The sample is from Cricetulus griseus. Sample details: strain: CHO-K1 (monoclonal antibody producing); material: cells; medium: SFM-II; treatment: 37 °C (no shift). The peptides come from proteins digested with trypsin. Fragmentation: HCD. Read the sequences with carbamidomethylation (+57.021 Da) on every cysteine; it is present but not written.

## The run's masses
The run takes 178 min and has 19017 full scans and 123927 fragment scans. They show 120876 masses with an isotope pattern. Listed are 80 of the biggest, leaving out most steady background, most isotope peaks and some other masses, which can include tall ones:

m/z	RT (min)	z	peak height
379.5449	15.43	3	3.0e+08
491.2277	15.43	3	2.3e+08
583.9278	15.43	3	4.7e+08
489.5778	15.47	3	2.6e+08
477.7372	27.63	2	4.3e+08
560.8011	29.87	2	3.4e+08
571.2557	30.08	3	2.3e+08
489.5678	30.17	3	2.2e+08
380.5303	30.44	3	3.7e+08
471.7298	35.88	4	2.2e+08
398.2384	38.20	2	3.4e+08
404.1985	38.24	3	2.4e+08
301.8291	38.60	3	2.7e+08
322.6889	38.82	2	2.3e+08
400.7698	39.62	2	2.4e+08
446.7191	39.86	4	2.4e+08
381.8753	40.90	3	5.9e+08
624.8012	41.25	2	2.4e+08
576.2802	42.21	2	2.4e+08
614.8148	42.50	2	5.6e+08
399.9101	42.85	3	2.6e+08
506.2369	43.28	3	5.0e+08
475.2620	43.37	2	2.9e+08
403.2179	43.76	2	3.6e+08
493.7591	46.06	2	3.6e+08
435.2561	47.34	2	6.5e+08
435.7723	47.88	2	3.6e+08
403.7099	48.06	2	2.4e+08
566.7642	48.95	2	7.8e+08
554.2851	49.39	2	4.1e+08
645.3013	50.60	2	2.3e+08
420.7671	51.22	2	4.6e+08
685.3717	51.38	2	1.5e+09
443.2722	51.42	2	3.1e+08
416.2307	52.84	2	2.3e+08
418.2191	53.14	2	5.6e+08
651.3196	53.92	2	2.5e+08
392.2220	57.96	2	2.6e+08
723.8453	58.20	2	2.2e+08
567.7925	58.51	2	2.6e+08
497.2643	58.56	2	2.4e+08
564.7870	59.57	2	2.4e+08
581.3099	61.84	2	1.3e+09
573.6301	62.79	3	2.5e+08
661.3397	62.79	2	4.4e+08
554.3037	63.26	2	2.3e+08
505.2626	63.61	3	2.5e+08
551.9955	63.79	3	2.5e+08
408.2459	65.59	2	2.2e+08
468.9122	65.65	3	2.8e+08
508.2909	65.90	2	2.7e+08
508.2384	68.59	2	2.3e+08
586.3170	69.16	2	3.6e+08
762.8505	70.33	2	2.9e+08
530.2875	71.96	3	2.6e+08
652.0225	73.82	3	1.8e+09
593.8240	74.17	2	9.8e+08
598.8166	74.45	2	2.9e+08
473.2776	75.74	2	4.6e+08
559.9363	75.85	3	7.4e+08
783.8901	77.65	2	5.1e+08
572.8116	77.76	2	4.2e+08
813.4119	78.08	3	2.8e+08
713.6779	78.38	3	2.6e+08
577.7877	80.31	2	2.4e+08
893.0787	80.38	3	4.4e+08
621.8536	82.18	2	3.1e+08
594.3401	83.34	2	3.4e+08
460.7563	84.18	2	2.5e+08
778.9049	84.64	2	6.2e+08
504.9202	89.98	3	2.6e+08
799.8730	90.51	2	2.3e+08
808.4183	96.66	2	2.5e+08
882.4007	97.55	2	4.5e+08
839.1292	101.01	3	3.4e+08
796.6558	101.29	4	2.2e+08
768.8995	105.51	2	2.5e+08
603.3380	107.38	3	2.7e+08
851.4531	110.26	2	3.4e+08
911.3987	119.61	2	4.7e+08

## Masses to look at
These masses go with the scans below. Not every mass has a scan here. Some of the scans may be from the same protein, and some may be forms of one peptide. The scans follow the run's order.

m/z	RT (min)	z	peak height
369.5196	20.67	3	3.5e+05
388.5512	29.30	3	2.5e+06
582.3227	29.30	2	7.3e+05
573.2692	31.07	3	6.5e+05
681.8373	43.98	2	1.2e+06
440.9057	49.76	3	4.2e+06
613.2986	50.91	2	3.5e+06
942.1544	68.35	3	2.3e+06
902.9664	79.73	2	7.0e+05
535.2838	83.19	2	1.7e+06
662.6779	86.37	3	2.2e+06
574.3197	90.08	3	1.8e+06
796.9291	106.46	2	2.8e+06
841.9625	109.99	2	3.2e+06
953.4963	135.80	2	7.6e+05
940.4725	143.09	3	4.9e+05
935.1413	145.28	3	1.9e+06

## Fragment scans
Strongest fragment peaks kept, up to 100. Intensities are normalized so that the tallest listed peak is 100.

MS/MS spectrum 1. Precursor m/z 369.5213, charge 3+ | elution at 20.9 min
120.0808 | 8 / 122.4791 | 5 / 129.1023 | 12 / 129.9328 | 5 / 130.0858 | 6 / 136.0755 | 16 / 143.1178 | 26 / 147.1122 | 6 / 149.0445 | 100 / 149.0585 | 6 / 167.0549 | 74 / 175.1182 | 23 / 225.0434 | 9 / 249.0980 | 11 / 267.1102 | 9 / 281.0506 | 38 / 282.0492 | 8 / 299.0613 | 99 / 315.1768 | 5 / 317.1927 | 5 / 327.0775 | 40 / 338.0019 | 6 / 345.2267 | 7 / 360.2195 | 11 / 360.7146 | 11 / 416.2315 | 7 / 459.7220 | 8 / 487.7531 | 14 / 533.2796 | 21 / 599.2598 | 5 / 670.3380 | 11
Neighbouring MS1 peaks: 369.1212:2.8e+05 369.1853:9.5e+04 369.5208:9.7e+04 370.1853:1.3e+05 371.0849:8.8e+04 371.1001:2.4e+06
Peak annotations: none made
Assignment: no confident match

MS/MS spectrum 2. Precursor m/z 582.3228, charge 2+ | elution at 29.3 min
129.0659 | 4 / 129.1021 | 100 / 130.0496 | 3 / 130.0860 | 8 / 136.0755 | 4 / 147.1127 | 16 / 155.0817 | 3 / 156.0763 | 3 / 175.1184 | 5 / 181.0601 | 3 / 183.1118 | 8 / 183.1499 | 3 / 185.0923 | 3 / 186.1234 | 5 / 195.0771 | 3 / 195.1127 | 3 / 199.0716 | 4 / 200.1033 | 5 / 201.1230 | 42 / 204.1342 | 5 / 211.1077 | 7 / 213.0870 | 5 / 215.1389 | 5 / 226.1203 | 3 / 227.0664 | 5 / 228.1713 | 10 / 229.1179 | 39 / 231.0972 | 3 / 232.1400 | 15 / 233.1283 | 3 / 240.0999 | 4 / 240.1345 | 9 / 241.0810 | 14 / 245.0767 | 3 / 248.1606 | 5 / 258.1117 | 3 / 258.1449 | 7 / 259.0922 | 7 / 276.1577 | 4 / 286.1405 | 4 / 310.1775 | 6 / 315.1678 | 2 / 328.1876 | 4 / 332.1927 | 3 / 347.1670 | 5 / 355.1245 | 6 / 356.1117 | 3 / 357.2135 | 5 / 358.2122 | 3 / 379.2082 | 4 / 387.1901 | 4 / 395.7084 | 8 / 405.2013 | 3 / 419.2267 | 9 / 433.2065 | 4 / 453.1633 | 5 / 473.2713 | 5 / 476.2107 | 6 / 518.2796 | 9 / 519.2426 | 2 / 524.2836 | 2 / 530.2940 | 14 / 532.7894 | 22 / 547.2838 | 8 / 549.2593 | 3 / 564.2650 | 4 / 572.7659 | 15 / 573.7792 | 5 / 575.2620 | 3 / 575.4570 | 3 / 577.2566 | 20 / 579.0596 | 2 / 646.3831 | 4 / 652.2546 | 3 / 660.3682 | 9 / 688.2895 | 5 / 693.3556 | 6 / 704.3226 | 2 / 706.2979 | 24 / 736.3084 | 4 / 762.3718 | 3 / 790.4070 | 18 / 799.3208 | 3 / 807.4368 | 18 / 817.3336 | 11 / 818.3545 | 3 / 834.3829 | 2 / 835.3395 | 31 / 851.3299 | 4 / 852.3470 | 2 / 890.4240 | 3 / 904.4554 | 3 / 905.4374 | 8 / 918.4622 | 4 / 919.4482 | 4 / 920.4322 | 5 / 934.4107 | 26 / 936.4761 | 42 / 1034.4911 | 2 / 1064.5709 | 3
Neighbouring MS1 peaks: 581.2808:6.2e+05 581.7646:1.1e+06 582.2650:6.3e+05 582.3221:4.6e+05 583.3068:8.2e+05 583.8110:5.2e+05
Peak annotations: 147.11 y1 | 204.13 y2 | 332.19 y3 | 419.23 y4 | 547.28 y5 | 660.37 y6 | 807.44 y7 | 936.48 y8 | 1064.57 y9 | 532.79 y9^2 | 228.17 b2 | 357.21 b3 | 129.10 y1-H2O | 130.09 y1-NH3 | 186.12 y2-H2O | 315.17 y3-NH3 | 790.41 y7-NH3 | 395.71 y7-NH3^2 | 918.46 y8-H2O | 919.45 y8-NH3
Assignment: VKEFLQSQGK [high, 99%]
From: Aminopeptidase B (Rnpep, A0A8C2MKF9)
Likely interfering peptide: QEDPYGPQTK (2+), giving 248.16 y2 | 473.27 y4 | 530.29 y5 | 693.36 y6 | 905.44 y8

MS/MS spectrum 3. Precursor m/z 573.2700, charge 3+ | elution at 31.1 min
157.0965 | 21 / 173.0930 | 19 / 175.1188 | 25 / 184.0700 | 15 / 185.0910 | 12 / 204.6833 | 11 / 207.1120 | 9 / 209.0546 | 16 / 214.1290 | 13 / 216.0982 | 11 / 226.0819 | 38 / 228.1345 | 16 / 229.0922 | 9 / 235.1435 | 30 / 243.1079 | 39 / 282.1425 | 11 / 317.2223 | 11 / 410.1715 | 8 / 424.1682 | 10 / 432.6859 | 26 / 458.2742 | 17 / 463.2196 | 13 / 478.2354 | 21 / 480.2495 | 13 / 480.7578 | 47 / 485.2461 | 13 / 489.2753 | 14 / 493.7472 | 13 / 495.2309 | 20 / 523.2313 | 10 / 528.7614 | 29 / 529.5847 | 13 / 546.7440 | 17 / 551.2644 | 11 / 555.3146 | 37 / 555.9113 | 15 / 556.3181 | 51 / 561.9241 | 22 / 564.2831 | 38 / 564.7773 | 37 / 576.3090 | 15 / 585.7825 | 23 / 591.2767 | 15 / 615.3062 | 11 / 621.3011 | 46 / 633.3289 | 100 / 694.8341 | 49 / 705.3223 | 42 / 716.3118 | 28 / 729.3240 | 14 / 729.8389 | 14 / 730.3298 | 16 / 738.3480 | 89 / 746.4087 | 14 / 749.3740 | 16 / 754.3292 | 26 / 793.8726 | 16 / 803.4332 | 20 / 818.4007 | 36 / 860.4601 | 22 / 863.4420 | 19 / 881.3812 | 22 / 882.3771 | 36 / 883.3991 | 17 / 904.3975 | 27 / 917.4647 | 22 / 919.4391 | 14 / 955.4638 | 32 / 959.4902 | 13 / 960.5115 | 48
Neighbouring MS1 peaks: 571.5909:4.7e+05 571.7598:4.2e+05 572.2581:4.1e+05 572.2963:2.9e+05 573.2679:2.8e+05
Peak annotations: 175.12 y1 | 463.22 y4 | 591.28 y5 | 705.32 y6 | 818.40 y7 | 955.46 y8 | 478.24 y8^2 | 528.76 y9^2 | 585.78 y10^2 | 621.30 y11^2 | 694.83 y12^2 | 738.35 y13^2 | 243.11 b2 | 729.84 y13-NH3^2 | 793.87 y14-NH3^2 | 226.08 b2-NH3 | 882.38 b8-H2O
Assignment: NQSFANTHLNQNSSR [high, 99%]
From: Kinesin-like protein (Kif20a, A0A8C2LR41)

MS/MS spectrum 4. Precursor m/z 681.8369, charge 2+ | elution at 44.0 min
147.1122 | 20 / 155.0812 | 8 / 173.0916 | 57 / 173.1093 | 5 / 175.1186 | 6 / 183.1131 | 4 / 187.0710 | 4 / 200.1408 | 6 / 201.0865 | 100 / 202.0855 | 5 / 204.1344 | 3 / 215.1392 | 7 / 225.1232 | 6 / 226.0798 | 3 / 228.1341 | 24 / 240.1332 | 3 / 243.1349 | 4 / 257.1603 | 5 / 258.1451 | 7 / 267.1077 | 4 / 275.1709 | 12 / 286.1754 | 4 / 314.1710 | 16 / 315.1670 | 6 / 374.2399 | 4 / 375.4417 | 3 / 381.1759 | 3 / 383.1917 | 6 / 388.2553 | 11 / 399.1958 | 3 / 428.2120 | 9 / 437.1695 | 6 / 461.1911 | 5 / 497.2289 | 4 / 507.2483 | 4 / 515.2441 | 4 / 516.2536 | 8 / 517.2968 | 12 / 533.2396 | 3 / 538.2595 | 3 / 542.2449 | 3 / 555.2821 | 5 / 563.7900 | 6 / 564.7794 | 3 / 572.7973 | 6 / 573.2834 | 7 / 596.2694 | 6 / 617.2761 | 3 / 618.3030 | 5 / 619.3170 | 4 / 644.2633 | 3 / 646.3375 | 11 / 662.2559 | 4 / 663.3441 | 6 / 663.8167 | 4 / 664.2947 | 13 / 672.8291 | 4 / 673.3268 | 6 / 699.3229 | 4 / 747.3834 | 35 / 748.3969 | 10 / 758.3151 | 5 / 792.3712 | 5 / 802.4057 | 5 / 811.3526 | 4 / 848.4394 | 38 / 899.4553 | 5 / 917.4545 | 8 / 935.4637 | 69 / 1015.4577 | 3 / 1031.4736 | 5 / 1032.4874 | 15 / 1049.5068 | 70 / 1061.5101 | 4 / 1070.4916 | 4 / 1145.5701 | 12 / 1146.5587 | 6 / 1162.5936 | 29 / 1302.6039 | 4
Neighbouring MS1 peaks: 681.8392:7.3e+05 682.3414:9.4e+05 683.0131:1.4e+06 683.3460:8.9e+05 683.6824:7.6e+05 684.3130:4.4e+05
Peak annotations: 147.11 y1 | 275.17 y2 | 388.26 y3 | 517.30 y4 | 646.34 y5 | 747.38 y6 | 848.44 y7 | 935.46 y8 | 1049.51 y9 | 1162.59 y10 | 201.09 b2 | 314.17 b3 | 428.21 b4 | 515.24 b5 | 257.16 y2-H2O | 258.15 y2-NH3 | 917.45 y8-H2O | 1032.49 y9-NH3 | 516.25 y9-H2O^2 | 1145.57 y10-NH3 | 572.80 y10-H2O^2 | 573.28 y10-NH3^2 | 497.23 b5-H2O | 699.32 b7-H2O | 1070.49 b10-H2O | 173.09 a2 | 286.18 a3 | 672.83 prec-H2O^2 | 673.33 prec-NH3^2 | 200.14 internal-LN-CO | 215.14 internal-EL-CO | 225.12 internal-EL-H2O | 228.13 internal-LN | 243.13 internal-EL | 315.17 internal-LNS
Assignment: AELNSTTEELQK [high, 99%]
From: Kinesin-like protein (Kif20a, A0A8C2LR41)

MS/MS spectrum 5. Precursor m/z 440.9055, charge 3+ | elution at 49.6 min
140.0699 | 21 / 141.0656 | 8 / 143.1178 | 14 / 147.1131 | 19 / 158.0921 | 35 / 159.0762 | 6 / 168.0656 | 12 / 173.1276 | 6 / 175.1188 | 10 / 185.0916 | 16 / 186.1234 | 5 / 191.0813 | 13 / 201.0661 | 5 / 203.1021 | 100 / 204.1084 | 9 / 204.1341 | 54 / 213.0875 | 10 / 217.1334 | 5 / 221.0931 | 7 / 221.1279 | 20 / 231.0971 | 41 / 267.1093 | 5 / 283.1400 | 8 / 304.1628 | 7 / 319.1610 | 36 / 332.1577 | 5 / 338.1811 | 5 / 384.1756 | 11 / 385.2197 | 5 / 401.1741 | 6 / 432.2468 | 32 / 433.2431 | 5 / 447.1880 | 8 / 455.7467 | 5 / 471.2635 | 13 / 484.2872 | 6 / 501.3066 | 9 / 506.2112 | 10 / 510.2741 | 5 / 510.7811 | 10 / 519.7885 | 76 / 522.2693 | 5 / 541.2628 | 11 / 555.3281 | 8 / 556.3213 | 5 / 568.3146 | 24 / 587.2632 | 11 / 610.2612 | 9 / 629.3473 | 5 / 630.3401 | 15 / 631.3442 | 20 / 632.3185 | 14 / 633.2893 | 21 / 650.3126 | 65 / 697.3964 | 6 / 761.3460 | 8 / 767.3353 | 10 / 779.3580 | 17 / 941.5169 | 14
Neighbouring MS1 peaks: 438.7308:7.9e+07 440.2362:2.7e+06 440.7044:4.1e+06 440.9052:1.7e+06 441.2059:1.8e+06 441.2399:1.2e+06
Peak annotations: 147.11 y1 | 385.22 y3 | 484.29 y4 | 555.33 y5 | 697.40 y7 | 941.52 y9 | 471.26 y9^2 | 519.79 y10^2 | 568.31 y11^2 | 283.14 b3 | 510.78 y10-H2O^2 | 158.09 a2 | 338.18 internal-VTH | 510.27 internal-PPPFA
Assignment: NAPPPFAAAVTHK [high, 99%]
From: Protein phosphatase 1F (Ppm1f, G3HFY1)

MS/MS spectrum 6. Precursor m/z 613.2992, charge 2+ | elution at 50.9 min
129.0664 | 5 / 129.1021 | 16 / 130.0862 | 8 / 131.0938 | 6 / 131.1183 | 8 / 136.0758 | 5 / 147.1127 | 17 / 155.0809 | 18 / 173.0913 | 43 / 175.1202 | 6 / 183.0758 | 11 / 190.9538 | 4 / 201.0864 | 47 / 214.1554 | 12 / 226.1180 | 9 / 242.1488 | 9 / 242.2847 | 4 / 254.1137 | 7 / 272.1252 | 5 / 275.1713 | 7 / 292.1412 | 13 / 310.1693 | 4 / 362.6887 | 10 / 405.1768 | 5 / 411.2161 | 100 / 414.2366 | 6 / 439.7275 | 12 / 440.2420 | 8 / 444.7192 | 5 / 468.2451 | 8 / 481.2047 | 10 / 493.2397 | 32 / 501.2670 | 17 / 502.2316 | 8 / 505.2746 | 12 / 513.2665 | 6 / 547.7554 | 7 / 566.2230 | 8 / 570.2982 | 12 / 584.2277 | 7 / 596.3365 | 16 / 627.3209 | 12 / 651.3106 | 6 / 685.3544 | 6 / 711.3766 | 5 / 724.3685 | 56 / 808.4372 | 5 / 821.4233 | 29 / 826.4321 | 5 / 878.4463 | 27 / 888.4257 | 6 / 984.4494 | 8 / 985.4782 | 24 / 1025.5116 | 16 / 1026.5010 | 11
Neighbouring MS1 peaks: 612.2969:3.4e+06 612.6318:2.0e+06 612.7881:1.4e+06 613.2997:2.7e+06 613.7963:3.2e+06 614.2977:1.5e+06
Peak annotations: 175.12 y1 | 570.30 y6 | 627.32 y7 | 724.37 y8 | 362.69 y8^2 | 821.42 y9 | 411.22 y9^2 | 878.45 y10 | 439.73 y10^2 | 1025.51 y11 | 513.27 y11^2 | 201.09 b2 | 405.18 b4 | 502.23 b5 | 183.08 b2-H2O | 173.09 a2 | 155.08 internal-GP
Assignment: AEFGPPGPGPGSR [high, 99%]
From: Aminopeptidase B (Rnpep, A0A8C2MKF9)

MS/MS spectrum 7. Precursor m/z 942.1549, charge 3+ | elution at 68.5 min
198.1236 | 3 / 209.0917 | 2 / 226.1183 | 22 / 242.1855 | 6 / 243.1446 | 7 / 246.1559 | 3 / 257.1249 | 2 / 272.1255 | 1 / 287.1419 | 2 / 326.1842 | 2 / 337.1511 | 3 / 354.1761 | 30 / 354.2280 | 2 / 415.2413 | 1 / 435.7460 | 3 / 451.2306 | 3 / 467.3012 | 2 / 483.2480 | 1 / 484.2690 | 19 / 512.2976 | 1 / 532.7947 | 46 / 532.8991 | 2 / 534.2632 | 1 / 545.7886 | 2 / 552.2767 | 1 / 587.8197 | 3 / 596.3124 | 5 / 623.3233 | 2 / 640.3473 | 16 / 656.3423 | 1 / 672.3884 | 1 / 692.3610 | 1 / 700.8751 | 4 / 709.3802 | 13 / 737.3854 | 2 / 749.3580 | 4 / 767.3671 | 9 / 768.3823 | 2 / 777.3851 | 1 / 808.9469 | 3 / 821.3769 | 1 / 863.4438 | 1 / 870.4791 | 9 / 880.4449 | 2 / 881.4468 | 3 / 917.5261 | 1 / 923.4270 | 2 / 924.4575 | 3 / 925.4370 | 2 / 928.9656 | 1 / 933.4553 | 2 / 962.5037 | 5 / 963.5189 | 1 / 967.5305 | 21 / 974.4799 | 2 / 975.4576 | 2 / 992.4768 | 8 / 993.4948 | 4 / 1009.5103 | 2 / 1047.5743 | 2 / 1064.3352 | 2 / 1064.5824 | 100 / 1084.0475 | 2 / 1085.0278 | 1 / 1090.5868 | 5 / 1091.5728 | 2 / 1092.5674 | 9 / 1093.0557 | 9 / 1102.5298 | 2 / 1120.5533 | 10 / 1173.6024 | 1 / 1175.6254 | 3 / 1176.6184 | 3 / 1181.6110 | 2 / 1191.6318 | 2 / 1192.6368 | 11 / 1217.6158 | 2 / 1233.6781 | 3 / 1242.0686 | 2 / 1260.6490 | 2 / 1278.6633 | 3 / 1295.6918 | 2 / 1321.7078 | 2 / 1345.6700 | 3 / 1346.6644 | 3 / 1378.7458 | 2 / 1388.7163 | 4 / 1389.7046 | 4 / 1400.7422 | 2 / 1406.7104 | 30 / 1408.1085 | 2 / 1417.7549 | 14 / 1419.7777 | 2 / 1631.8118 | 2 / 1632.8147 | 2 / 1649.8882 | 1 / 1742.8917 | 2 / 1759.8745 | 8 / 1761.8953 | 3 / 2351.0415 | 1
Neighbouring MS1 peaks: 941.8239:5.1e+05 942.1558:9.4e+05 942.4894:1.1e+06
Peak annotations: none made
Assignment: no peptide assigned

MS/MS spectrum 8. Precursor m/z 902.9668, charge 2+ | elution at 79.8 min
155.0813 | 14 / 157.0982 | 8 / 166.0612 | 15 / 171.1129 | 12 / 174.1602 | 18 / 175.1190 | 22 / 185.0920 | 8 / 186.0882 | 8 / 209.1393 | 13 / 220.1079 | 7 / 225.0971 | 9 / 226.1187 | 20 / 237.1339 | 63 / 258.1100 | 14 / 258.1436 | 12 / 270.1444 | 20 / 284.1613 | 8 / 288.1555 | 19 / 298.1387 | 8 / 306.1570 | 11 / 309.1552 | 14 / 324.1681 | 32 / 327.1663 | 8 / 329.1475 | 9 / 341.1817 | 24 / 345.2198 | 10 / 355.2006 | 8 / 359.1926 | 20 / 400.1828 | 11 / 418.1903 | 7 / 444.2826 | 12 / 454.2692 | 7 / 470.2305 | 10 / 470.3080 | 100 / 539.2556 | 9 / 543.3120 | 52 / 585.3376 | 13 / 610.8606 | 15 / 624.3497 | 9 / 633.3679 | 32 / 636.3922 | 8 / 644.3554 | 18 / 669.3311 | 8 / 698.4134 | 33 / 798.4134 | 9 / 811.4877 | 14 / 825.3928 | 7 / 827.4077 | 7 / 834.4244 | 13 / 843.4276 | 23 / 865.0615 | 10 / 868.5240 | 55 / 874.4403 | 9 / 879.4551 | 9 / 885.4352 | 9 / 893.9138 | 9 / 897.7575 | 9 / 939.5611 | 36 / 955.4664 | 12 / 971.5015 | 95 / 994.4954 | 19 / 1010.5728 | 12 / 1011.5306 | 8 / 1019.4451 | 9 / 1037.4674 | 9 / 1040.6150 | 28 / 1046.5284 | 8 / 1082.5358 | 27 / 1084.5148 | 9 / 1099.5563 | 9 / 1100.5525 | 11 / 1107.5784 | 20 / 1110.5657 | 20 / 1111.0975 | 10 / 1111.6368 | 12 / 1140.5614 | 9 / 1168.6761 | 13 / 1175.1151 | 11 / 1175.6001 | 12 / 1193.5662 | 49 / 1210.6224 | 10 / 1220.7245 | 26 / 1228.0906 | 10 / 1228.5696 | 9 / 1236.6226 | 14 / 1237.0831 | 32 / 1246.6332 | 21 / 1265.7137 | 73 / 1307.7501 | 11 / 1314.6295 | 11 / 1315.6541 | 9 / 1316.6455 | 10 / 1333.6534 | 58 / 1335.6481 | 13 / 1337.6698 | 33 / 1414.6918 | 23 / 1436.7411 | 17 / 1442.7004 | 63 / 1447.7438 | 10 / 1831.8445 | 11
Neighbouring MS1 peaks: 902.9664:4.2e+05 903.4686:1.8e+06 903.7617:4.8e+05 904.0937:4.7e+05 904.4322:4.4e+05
Peak annotations: 543.31 y5 | 644.36 y6 | 874.44 y8 | 971.50 y9 | 1099.56 y10 | 1246.63 y11 | 1333.65 y12 | 171.11 b2 | 258.14 b3 | 359.19 b4 | 834.42 b8 | 1082.54 y10-NH3 | 1315.65 y12-H2O | 1316.65 y12-NH3 | 341.18 b4-H2O | 454.27 b5-H2O | 309.16 internal-QPT-H2O | 327.17 internal-QPT | 1100.55 y10 13C
Assignment: VASTISFQPTETPGLEK [high, 99%]
From: Sperm-associated antigen 5 isoform X3 (Spag5, A0A9J7GEY7)

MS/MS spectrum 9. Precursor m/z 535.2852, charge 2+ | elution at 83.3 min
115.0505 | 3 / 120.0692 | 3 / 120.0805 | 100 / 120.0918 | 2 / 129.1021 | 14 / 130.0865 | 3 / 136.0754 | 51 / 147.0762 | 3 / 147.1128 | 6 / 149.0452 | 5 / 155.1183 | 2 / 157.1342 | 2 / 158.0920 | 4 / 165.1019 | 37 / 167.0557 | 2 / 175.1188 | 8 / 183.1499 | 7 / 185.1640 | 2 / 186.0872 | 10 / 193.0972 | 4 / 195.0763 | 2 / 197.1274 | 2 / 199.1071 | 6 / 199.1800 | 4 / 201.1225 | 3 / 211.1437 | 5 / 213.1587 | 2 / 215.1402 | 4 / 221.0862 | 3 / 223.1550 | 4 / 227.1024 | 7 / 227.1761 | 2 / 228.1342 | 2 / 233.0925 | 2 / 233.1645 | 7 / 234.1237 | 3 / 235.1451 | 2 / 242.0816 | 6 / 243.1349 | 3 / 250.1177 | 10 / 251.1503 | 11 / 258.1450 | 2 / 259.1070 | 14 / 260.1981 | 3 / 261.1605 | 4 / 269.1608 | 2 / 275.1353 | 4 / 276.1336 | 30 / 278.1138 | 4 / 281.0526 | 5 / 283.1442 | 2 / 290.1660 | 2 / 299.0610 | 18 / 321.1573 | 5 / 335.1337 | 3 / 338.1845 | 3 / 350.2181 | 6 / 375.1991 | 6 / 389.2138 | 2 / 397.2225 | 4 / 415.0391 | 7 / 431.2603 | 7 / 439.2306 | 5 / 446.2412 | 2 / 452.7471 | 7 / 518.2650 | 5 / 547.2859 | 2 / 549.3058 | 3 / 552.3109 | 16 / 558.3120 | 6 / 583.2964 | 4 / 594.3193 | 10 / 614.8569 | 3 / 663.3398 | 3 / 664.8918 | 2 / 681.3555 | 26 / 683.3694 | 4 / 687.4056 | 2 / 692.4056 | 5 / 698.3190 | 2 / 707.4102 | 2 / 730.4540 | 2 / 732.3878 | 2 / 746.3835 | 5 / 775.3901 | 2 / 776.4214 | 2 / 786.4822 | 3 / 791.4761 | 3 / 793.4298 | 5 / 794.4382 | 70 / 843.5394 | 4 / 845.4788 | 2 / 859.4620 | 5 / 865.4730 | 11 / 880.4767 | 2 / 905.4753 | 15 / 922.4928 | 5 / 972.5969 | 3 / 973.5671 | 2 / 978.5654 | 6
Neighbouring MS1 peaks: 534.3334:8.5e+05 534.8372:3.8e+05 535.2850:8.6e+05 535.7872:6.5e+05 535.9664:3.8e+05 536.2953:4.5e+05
Peak annotations: 175.12 y1 | 338.18 y2 | 439.23 y3 | 552.31 y4 | 681.36 y5 | 794.44 y6 | 922.49 y7 | 276.13 b2 | 389.21 b3 | 518.27 b4 | 732.39 b6 | 158.09 y1-NH3 | 321.16 y2-NH3 | 663.34 y5-H2O | 776.42 y6-H2O | 905.48 y7-NH3 | 452.75 y7-H2O^2 | 259.11 b2-NH3 | 197.13 internal-LT-H2O | 215.14 internal-LT | 243.13 internal-LE | 120.08 F immonium | 136.08 Y immonium
Assignment: FQLELTYR [high, 99%]
From: Aminopeptidase B (Rnpep, A0A8C2MKF9)
Likely interfering peptide: GGYVLHIGTIYGNLK (3+), giving 115.05 b2 | 147.11 y1 | 260.20 y2 | 278.11 b3 | 431.26 y4 | 594.32 y5 | 707.41 y6 | 865.47 y8 | 978.57 y9

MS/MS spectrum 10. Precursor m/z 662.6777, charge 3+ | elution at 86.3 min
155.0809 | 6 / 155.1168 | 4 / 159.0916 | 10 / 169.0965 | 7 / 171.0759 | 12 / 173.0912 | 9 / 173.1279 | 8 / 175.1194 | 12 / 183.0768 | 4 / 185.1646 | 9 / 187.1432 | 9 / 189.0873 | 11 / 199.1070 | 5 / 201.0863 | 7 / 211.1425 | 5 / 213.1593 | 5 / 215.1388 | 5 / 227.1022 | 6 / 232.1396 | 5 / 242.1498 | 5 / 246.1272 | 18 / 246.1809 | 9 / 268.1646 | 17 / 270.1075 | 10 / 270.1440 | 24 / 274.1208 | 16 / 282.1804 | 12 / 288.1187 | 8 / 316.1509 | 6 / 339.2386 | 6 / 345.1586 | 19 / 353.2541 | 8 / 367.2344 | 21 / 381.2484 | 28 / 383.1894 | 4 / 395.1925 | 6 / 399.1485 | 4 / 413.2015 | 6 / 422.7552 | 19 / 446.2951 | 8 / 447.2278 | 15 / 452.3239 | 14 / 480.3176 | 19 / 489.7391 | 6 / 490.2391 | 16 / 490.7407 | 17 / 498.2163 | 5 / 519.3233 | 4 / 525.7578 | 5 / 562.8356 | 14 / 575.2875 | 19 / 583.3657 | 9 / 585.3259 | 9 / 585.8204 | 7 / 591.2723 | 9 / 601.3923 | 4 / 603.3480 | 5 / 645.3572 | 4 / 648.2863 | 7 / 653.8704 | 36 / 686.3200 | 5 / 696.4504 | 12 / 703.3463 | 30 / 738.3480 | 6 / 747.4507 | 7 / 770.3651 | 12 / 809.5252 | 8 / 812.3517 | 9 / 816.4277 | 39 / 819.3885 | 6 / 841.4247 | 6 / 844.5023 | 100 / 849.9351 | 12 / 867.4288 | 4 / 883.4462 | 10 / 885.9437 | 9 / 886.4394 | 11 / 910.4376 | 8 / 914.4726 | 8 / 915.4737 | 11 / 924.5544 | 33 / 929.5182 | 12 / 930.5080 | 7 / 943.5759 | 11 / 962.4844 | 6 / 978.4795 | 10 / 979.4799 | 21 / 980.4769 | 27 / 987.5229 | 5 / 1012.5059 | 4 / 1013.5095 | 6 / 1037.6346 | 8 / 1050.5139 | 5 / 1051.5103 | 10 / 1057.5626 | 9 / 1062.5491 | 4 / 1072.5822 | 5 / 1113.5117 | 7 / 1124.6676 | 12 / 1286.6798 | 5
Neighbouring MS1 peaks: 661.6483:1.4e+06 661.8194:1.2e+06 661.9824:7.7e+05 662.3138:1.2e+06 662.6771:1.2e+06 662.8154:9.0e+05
Peak annotations: 175.12 y1 | 232.14 y2 | 447.23 y4 | 575.29 y5 | 703.35 y6 | 816.43 y7 | 929.52 y8 | 1057.56 y9 | 1286.68 y11 | 849.94 y15^2 | 189.09 b2 | 686.32 y6-NH3 | 841.42 y15-NH3^2 | 171.08 b2-H2O | 270.14 b3-H2O
Assignment: STVPESVTQQILQQSQGR [high, 99%]
From: Active regulator of SIRT1 (Rps19bp1, G3IHE1)
Likely interfering peptide: EASIDILHSIVK (2+), giving 201.09 b2 | 246.18 y2 | 288.12 b3 | 446.30 y4 | 809.53 y7 | 924.55 y8 | 1037.63 y9 | 1124.67 y10

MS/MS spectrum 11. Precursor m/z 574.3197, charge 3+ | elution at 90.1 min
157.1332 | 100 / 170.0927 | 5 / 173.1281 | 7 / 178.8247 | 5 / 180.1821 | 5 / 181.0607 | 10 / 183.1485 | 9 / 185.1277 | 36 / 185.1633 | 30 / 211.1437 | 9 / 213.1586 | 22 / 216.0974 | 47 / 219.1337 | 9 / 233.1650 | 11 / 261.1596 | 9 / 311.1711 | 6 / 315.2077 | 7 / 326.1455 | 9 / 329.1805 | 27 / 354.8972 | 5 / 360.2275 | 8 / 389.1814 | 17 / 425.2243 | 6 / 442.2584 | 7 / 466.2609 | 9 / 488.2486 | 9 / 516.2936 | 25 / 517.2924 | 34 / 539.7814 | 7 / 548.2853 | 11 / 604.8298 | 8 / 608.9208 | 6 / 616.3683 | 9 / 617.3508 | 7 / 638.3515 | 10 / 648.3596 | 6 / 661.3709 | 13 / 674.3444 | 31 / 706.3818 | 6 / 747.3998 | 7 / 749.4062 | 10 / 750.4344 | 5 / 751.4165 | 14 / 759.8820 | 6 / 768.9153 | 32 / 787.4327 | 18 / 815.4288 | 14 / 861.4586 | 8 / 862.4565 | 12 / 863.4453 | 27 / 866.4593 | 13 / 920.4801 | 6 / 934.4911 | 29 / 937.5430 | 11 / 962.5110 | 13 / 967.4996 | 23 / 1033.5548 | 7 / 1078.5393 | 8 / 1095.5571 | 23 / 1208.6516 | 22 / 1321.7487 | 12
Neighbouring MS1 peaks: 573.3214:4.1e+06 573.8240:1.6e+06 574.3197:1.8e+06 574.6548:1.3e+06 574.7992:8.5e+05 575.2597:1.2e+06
Peak annotations: 638.35 y5 | 866.46 y7 | 967.50 y8 | 1095.56 y9 | 548.29 y9^2 | 1208.65 y10 | 604.83 y10^2 | 1321.75 y11 | 661.37 y11^2 | 768.92 y13^2 | 185.13 b2 | 425.22 y7-NH3^2 | 1078.54 y9-NH3 | 157.13 a2 | 311.17 internal-ISQ-H2O | 329.18 internal-ISQ
Assignment: AISQLLQTDLSEFKK [high, 99%]
From: Protein phosphatase 1F (Ppm1f, G3HFY1)

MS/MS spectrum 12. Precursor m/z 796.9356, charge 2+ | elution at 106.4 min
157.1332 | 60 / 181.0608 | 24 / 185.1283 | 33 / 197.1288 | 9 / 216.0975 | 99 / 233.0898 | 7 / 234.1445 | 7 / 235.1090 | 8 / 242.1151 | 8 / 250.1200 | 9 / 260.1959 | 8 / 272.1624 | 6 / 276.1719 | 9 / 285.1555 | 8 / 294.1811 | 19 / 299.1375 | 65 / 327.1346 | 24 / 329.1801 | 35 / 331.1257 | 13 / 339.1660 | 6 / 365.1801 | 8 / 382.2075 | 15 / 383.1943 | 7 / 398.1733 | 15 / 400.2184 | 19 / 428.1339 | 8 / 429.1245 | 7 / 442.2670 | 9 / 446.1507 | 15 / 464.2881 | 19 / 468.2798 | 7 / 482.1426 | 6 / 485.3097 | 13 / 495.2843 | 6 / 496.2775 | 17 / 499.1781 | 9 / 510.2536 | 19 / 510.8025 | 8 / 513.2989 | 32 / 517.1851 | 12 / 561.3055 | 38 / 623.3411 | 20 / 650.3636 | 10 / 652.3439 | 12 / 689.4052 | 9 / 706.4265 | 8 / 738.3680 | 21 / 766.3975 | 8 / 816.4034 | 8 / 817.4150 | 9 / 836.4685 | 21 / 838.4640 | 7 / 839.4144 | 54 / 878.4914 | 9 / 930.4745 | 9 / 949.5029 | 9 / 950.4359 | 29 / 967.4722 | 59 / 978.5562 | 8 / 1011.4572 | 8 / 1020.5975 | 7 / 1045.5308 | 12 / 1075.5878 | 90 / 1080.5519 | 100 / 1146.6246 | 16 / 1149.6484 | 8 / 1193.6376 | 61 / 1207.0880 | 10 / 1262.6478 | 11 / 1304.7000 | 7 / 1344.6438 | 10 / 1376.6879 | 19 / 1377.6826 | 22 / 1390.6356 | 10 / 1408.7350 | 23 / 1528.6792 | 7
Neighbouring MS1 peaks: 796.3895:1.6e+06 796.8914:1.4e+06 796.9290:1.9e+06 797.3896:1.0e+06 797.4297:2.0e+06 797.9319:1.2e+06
Relative to scan 11, the neutral mass is about 128.08 Da lighter. Recurring here: that scan's b2. Moved by the same mass: that scan's y7 to 738.37 (y6 here), y8 to 839.41 (y7 here), y9 to 967.47 (y8 here), y10 to 1080.55 (y9 here).
Peak annotations: 294.18 y2 | 510.25 y4 | 623.34 y5 | 738.37 y6 | 839.41 y7 | 967.47 y8 | 1080.55 y9 | 1193.64 y10 | 1408.74 y12 | 185.13 b2 | 272.16 b3 | 400.22 b4 | 513.30 b5 | 276.17 y2-H2O | 950.44 y8-NH3 | 652.34 y11-H2O^2 | 382.21 b4-H2O | 383.19 b4-NH3 | 495.28 b5-H2O | 496.28 b5-NH3 | 838.46 b8-NH3 | 157.13 a2 | 485.31 a5 | 329.18 internal-ISQ | 442.27 internal-ISQL
Assignment: AISQLLQTDLSEFK [fairly high, 90%]
From: Protein phosphatase 1F (Ppm1f, G3HFY1)
Likely interfering peptide: SQDDAPTGGIWGFIK (2+), giving 216.10 b2 | 260.20 y2 | 331.13 b3 | 446.15 b4 | 464.29 y4 | 517.19 b5 | 650.36 y5 | 1075.59 y10 | 1146.62 y11 | 1376.69 y13

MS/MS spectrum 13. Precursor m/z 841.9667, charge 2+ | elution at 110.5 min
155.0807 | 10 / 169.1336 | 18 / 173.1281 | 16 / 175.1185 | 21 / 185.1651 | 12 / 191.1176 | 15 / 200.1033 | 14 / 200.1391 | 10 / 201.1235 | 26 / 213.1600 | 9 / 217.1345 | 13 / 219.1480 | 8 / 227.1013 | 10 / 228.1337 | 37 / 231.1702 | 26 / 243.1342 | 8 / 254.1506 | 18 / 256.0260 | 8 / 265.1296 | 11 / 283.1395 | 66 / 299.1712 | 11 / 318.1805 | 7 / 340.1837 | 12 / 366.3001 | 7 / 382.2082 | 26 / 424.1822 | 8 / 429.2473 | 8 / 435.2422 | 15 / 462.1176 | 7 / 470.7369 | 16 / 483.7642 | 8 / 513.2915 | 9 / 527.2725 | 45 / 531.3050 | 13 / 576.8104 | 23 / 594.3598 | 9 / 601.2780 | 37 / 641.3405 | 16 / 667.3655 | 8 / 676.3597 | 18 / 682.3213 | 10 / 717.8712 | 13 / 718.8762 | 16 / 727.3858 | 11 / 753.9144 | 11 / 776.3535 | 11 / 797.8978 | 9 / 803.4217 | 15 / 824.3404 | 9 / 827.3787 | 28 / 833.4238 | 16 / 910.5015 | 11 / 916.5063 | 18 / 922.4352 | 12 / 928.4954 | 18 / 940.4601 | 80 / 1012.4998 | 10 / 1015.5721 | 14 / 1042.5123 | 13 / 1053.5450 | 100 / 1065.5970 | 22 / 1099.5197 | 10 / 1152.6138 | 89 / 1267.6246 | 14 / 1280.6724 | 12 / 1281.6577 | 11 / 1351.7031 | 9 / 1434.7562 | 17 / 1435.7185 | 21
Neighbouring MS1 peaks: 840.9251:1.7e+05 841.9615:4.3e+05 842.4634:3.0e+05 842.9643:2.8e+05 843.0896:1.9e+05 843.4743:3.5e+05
Peak annotations: 231.17 y2 | 601.28 b5 | 827.38 b7 | 940.46 b8 | 470.74 b8^2 | 1053.55 b9 | 527.27 b9^2 | 1152.61 b10 | 576.81 b10^2 | 1280.67 b11 | 1351.70 b12 | 676.36 b12^2 | 213.16 y2-H2O | 227.10 b2-NH3 | 340.18 b3-NH3 | 1434.76 b13-H2O | 1435.72 b13-NH3 | 717.87 b13-H2O^2 | 173.13 internal-TV-CO | 200.10 internal-QA | 200.14 internal-VQ-CO | 201.12 internal-TV | 228.13 internal-VQ | 243.13 internal-IE | 299.17 internal-VQA
Assignment: KDIEDPEIIVQATVL [fairly high, 90%]
From: Pyridoxal kinase (Pdxk, A0A3L7IG66)

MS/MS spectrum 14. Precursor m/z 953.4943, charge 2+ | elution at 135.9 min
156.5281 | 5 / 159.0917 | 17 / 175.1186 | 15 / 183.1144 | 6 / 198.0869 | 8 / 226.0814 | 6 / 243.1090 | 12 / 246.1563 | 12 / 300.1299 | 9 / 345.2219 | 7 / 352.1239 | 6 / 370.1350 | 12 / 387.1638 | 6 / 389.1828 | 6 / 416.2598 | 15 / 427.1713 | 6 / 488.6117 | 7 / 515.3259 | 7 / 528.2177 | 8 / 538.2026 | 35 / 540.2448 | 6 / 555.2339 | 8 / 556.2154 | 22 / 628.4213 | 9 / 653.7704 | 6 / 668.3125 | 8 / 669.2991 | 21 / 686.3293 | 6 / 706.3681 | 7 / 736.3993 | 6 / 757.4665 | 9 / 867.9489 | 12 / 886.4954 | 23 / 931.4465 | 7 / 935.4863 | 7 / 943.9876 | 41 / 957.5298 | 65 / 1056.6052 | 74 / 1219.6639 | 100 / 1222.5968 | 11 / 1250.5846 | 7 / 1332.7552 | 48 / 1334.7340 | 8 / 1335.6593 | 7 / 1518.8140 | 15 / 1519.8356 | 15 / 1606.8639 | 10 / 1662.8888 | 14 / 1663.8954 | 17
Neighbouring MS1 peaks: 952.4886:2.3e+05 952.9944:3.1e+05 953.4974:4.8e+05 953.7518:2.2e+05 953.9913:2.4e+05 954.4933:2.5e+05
Peak annotations: 175.12 y1 | 246.16 y2 | 345.22 y3 | 416.26 y4 | 515.33 y5 | 628.42 y6 | 757.47 y7 | 886.50 y8 | 957.53 y9 | 1056.61 y10 | 1219.66 y11 | 1332.76 y12 | 1518.81 y13 | 1662.89 y15 | 243.11 b2 | 300.13 b3 | 387.16 b4 | 686.33 b6 | 226.08 b2-NH3 | 370.14 b4-NH3 | 555.23 b5-H2O | 556.22 b5-NH3 | 668.31 b6-H2O | 669.30 b6-NH3 | 931.45 b8-NH3 | 943.99 prec-H2O^2 | 159.09 W immonium | 1663.90 y15 13C
Assignment: QNGSWLYVAEELVAVAR with an M+1 precursor [high, 99%]
From: Protein phosphatase 1F (Ppm1f, G3HFY1)

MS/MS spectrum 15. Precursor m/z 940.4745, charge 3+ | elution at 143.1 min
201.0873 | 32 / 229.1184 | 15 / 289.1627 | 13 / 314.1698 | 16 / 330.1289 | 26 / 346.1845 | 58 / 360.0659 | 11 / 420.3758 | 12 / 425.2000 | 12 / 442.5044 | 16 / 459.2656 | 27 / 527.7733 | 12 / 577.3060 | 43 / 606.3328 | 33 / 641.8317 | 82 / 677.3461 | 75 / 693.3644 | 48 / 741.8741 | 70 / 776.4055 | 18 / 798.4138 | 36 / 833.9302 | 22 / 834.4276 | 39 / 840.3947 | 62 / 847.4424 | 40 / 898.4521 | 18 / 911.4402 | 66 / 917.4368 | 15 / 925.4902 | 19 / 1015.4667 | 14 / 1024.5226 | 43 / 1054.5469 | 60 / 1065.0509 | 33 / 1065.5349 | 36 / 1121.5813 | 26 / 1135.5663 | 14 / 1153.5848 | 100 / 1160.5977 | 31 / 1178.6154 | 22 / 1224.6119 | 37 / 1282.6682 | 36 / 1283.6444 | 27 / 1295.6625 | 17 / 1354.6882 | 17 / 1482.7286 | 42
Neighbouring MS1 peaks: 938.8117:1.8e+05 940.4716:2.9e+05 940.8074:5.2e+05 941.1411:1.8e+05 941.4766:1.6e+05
Peak annotations: 289.16 y2 | 346.18 y3 | 459.27 y4 | 606.33 y5 | 693.36 y6 | 840.39 y7 | 911.44 y8 | 1024.52 y9 | 1153.58 y10 | 1224.61 y11 | 925.49 b9 | 1054.55 b10 | 1282.67 b12 | 1482.73 b14 | 776.41 y7-CH4SO | 847.44 y8-CH4SO | 1135.57 y10-H2O | 1160.60 y11-CH4SO | 201.09 internal-EA | 229.12 internal-EV | 314.17 internal-AEL | 330.13 internal-EAE
Assignment: IPGTVLSQEEVEAELAELAM(ox)SFLGNR [fairly high, 90%] or PIGTVLSQEEVEAELAELAM(ox)SFLGNR [very low, 5%]
Two adjacent residues could be the other way round.
From: Protein phosphatase 1F (Ppm1f, G3HFY1)

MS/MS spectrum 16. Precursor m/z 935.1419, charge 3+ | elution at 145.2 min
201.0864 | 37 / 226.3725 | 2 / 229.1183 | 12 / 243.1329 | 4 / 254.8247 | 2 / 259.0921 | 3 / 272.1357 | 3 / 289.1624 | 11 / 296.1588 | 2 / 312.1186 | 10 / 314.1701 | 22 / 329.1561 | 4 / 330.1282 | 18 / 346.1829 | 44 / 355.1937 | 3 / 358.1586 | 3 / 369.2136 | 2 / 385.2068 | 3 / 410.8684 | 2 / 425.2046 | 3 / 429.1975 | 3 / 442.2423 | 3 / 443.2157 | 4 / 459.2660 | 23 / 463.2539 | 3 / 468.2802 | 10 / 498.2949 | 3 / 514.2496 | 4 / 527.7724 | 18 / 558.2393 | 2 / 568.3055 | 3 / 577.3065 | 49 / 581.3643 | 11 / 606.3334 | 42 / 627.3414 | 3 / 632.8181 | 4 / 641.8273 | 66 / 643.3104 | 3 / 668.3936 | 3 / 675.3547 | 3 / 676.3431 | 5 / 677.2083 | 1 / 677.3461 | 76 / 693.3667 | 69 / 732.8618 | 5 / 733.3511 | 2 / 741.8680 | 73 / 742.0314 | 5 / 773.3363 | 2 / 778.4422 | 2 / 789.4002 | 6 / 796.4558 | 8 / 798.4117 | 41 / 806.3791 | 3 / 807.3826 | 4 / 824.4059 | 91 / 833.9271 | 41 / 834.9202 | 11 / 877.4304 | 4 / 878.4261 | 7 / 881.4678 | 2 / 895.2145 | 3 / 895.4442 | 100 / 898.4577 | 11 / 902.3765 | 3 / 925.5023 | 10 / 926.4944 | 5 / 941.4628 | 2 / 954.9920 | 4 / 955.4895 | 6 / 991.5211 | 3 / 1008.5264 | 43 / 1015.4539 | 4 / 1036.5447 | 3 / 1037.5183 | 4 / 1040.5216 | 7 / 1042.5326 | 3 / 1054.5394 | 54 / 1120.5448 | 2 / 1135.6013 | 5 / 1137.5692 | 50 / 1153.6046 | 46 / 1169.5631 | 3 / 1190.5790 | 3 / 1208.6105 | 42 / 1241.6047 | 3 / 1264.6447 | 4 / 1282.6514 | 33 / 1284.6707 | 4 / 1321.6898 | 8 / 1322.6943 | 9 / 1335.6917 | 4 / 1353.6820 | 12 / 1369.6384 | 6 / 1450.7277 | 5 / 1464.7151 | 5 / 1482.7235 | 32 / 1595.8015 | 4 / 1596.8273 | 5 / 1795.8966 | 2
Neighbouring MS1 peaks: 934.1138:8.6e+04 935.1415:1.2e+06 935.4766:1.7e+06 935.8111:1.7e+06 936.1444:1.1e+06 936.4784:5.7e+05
Against scan 15, this peptide measures about 16.00 Da lighter. The peaks in common include scan 15's b10, b12, b14, y2, y3, y4, y5 and y6. Shifted by that mass: scan 15's y7 to 824.41, y8 to 895.44, y9 to 1008.53, y10 to 1137.57, y11 to 1208.61.
Peak annotations: 289.16 y2 | 346.18 y3 | 459.27 y4 | 606.33 y5 | 693.37 y6 | 824.41 y7 | 895.44 y8 | 1008.53 y9 | 1137.57 y10 | 1208.61 y11 | 1321.69 y12 | 1450.73 y13 | 369.21 b4 | 468.28 b5 | 581.36 b6 | 668.39 b7 | 796.46 b8 | 925.50 b9 | 1054.54 b10 | 1153.60 b11 | 1282.65 b12 | 1353.68 b13 | 1482.72 b14 | 1595.80 b15 | 1795.90 b17 | 272.14 y2-NH3 | 329.16 y3-NH3 | 442.24 y4-NH3 | 675.35 y6-H2O | 676.34 y6-NH3 | 807.38 y7-NH3 | 877.43 y8-H2O | 878.43 y8-NH3 | 1120.54 y10-NH3 | 778.44 b8-H2O | 1037.52 b10-NH3 | 1135.60 b11-H2O | 1264.64 b12-H2O | 1464.72 b14-H2O | 201.09 internal-EA | 229.12 internal-EV | 243.13 internal-EL | 259.09 internal-EE | 296.16 internal-AEL-H2O | 312.12 internal-EAE-H2O | 314.17 internal-AEL | 330.13 internal-EAE | 355.19 internal-PGTV | 358.16 internal-EEV | 385.21 internal-AELA | 429.20 internal-EVEA | 443.22 internal-EAEL | 1322.69 y12 13C
Assignment: IPGTVLSQEEVEAELAELAMSFLGNR [low, 55%] or PIGTVLSQEEVEAELAELAMSFLGNR [low, 40%]
Two adjacent residues could be the other way round.
From: Protein phosphatase 1F (Ppm1f, G3HFY1), if the peptide is right

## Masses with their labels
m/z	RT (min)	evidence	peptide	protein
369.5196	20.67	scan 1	unknown	-
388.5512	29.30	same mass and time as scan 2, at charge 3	VKEFLQSQGK	Rnpep
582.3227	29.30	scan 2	VKEFLQSQGK	Rnpep
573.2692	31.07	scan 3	NQSFANTHLNQNSSR	Kif20a
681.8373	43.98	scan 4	AELNSTTEELQK	Kif20a
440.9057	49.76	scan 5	NAPPPFAAAVTHK	Ppm1f
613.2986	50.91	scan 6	AEFGPPGPGPGSR	Rnpep
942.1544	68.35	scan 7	unknown	-
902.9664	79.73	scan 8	VASTISFQPTETPGLEK	Spag5
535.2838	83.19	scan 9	FQLELTYR	Rnpep
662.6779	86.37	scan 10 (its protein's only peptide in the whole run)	STVPESVTQQILQQSQGR	Rps19bp1 (rests on one peptide)
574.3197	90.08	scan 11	AISQLLQTDLSEFKK	Ppm1f
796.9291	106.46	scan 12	AISQLLQTDLSEFK	Ppm1f
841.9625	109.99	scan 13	KDIEDPEIIVQATVL	Pdxk
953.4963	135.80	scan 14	QNGSWLYVAEELVAVAR with an M+1 precursor	Ppm1f
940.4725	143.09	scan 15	IPGTVLSQEEVEAELAELAM(ox)SFLGNR	Ppm1f
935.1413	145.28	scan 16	IPGTVLSQEEVEAELAELAMSFLGNR (uncertain)	Ppm1f, if the peptide is right

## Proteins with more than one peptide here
- Scans 2, 6 and 9: 3 peptides of Aminopeptidase B (Rnpep, A0A8C2MKF9). These scans cover residues 45-57, 136-143 and 591-600 of its 650 residues.
- Scans 3 and 4: 2 peptides of Kinesin-like protein (Kif20a, A0A8C2LR41). These scans cover residues 363-377 and 699-710 of its 888 residues.
- Scans 5, 11, 12, 14 and 15: 5 peptides of Protein phosphatase 1F (Ppm1f, G3HFY1). These scans cover residues 43-96 and 376-392 of its 448 residues. Scan 16 may belong here too.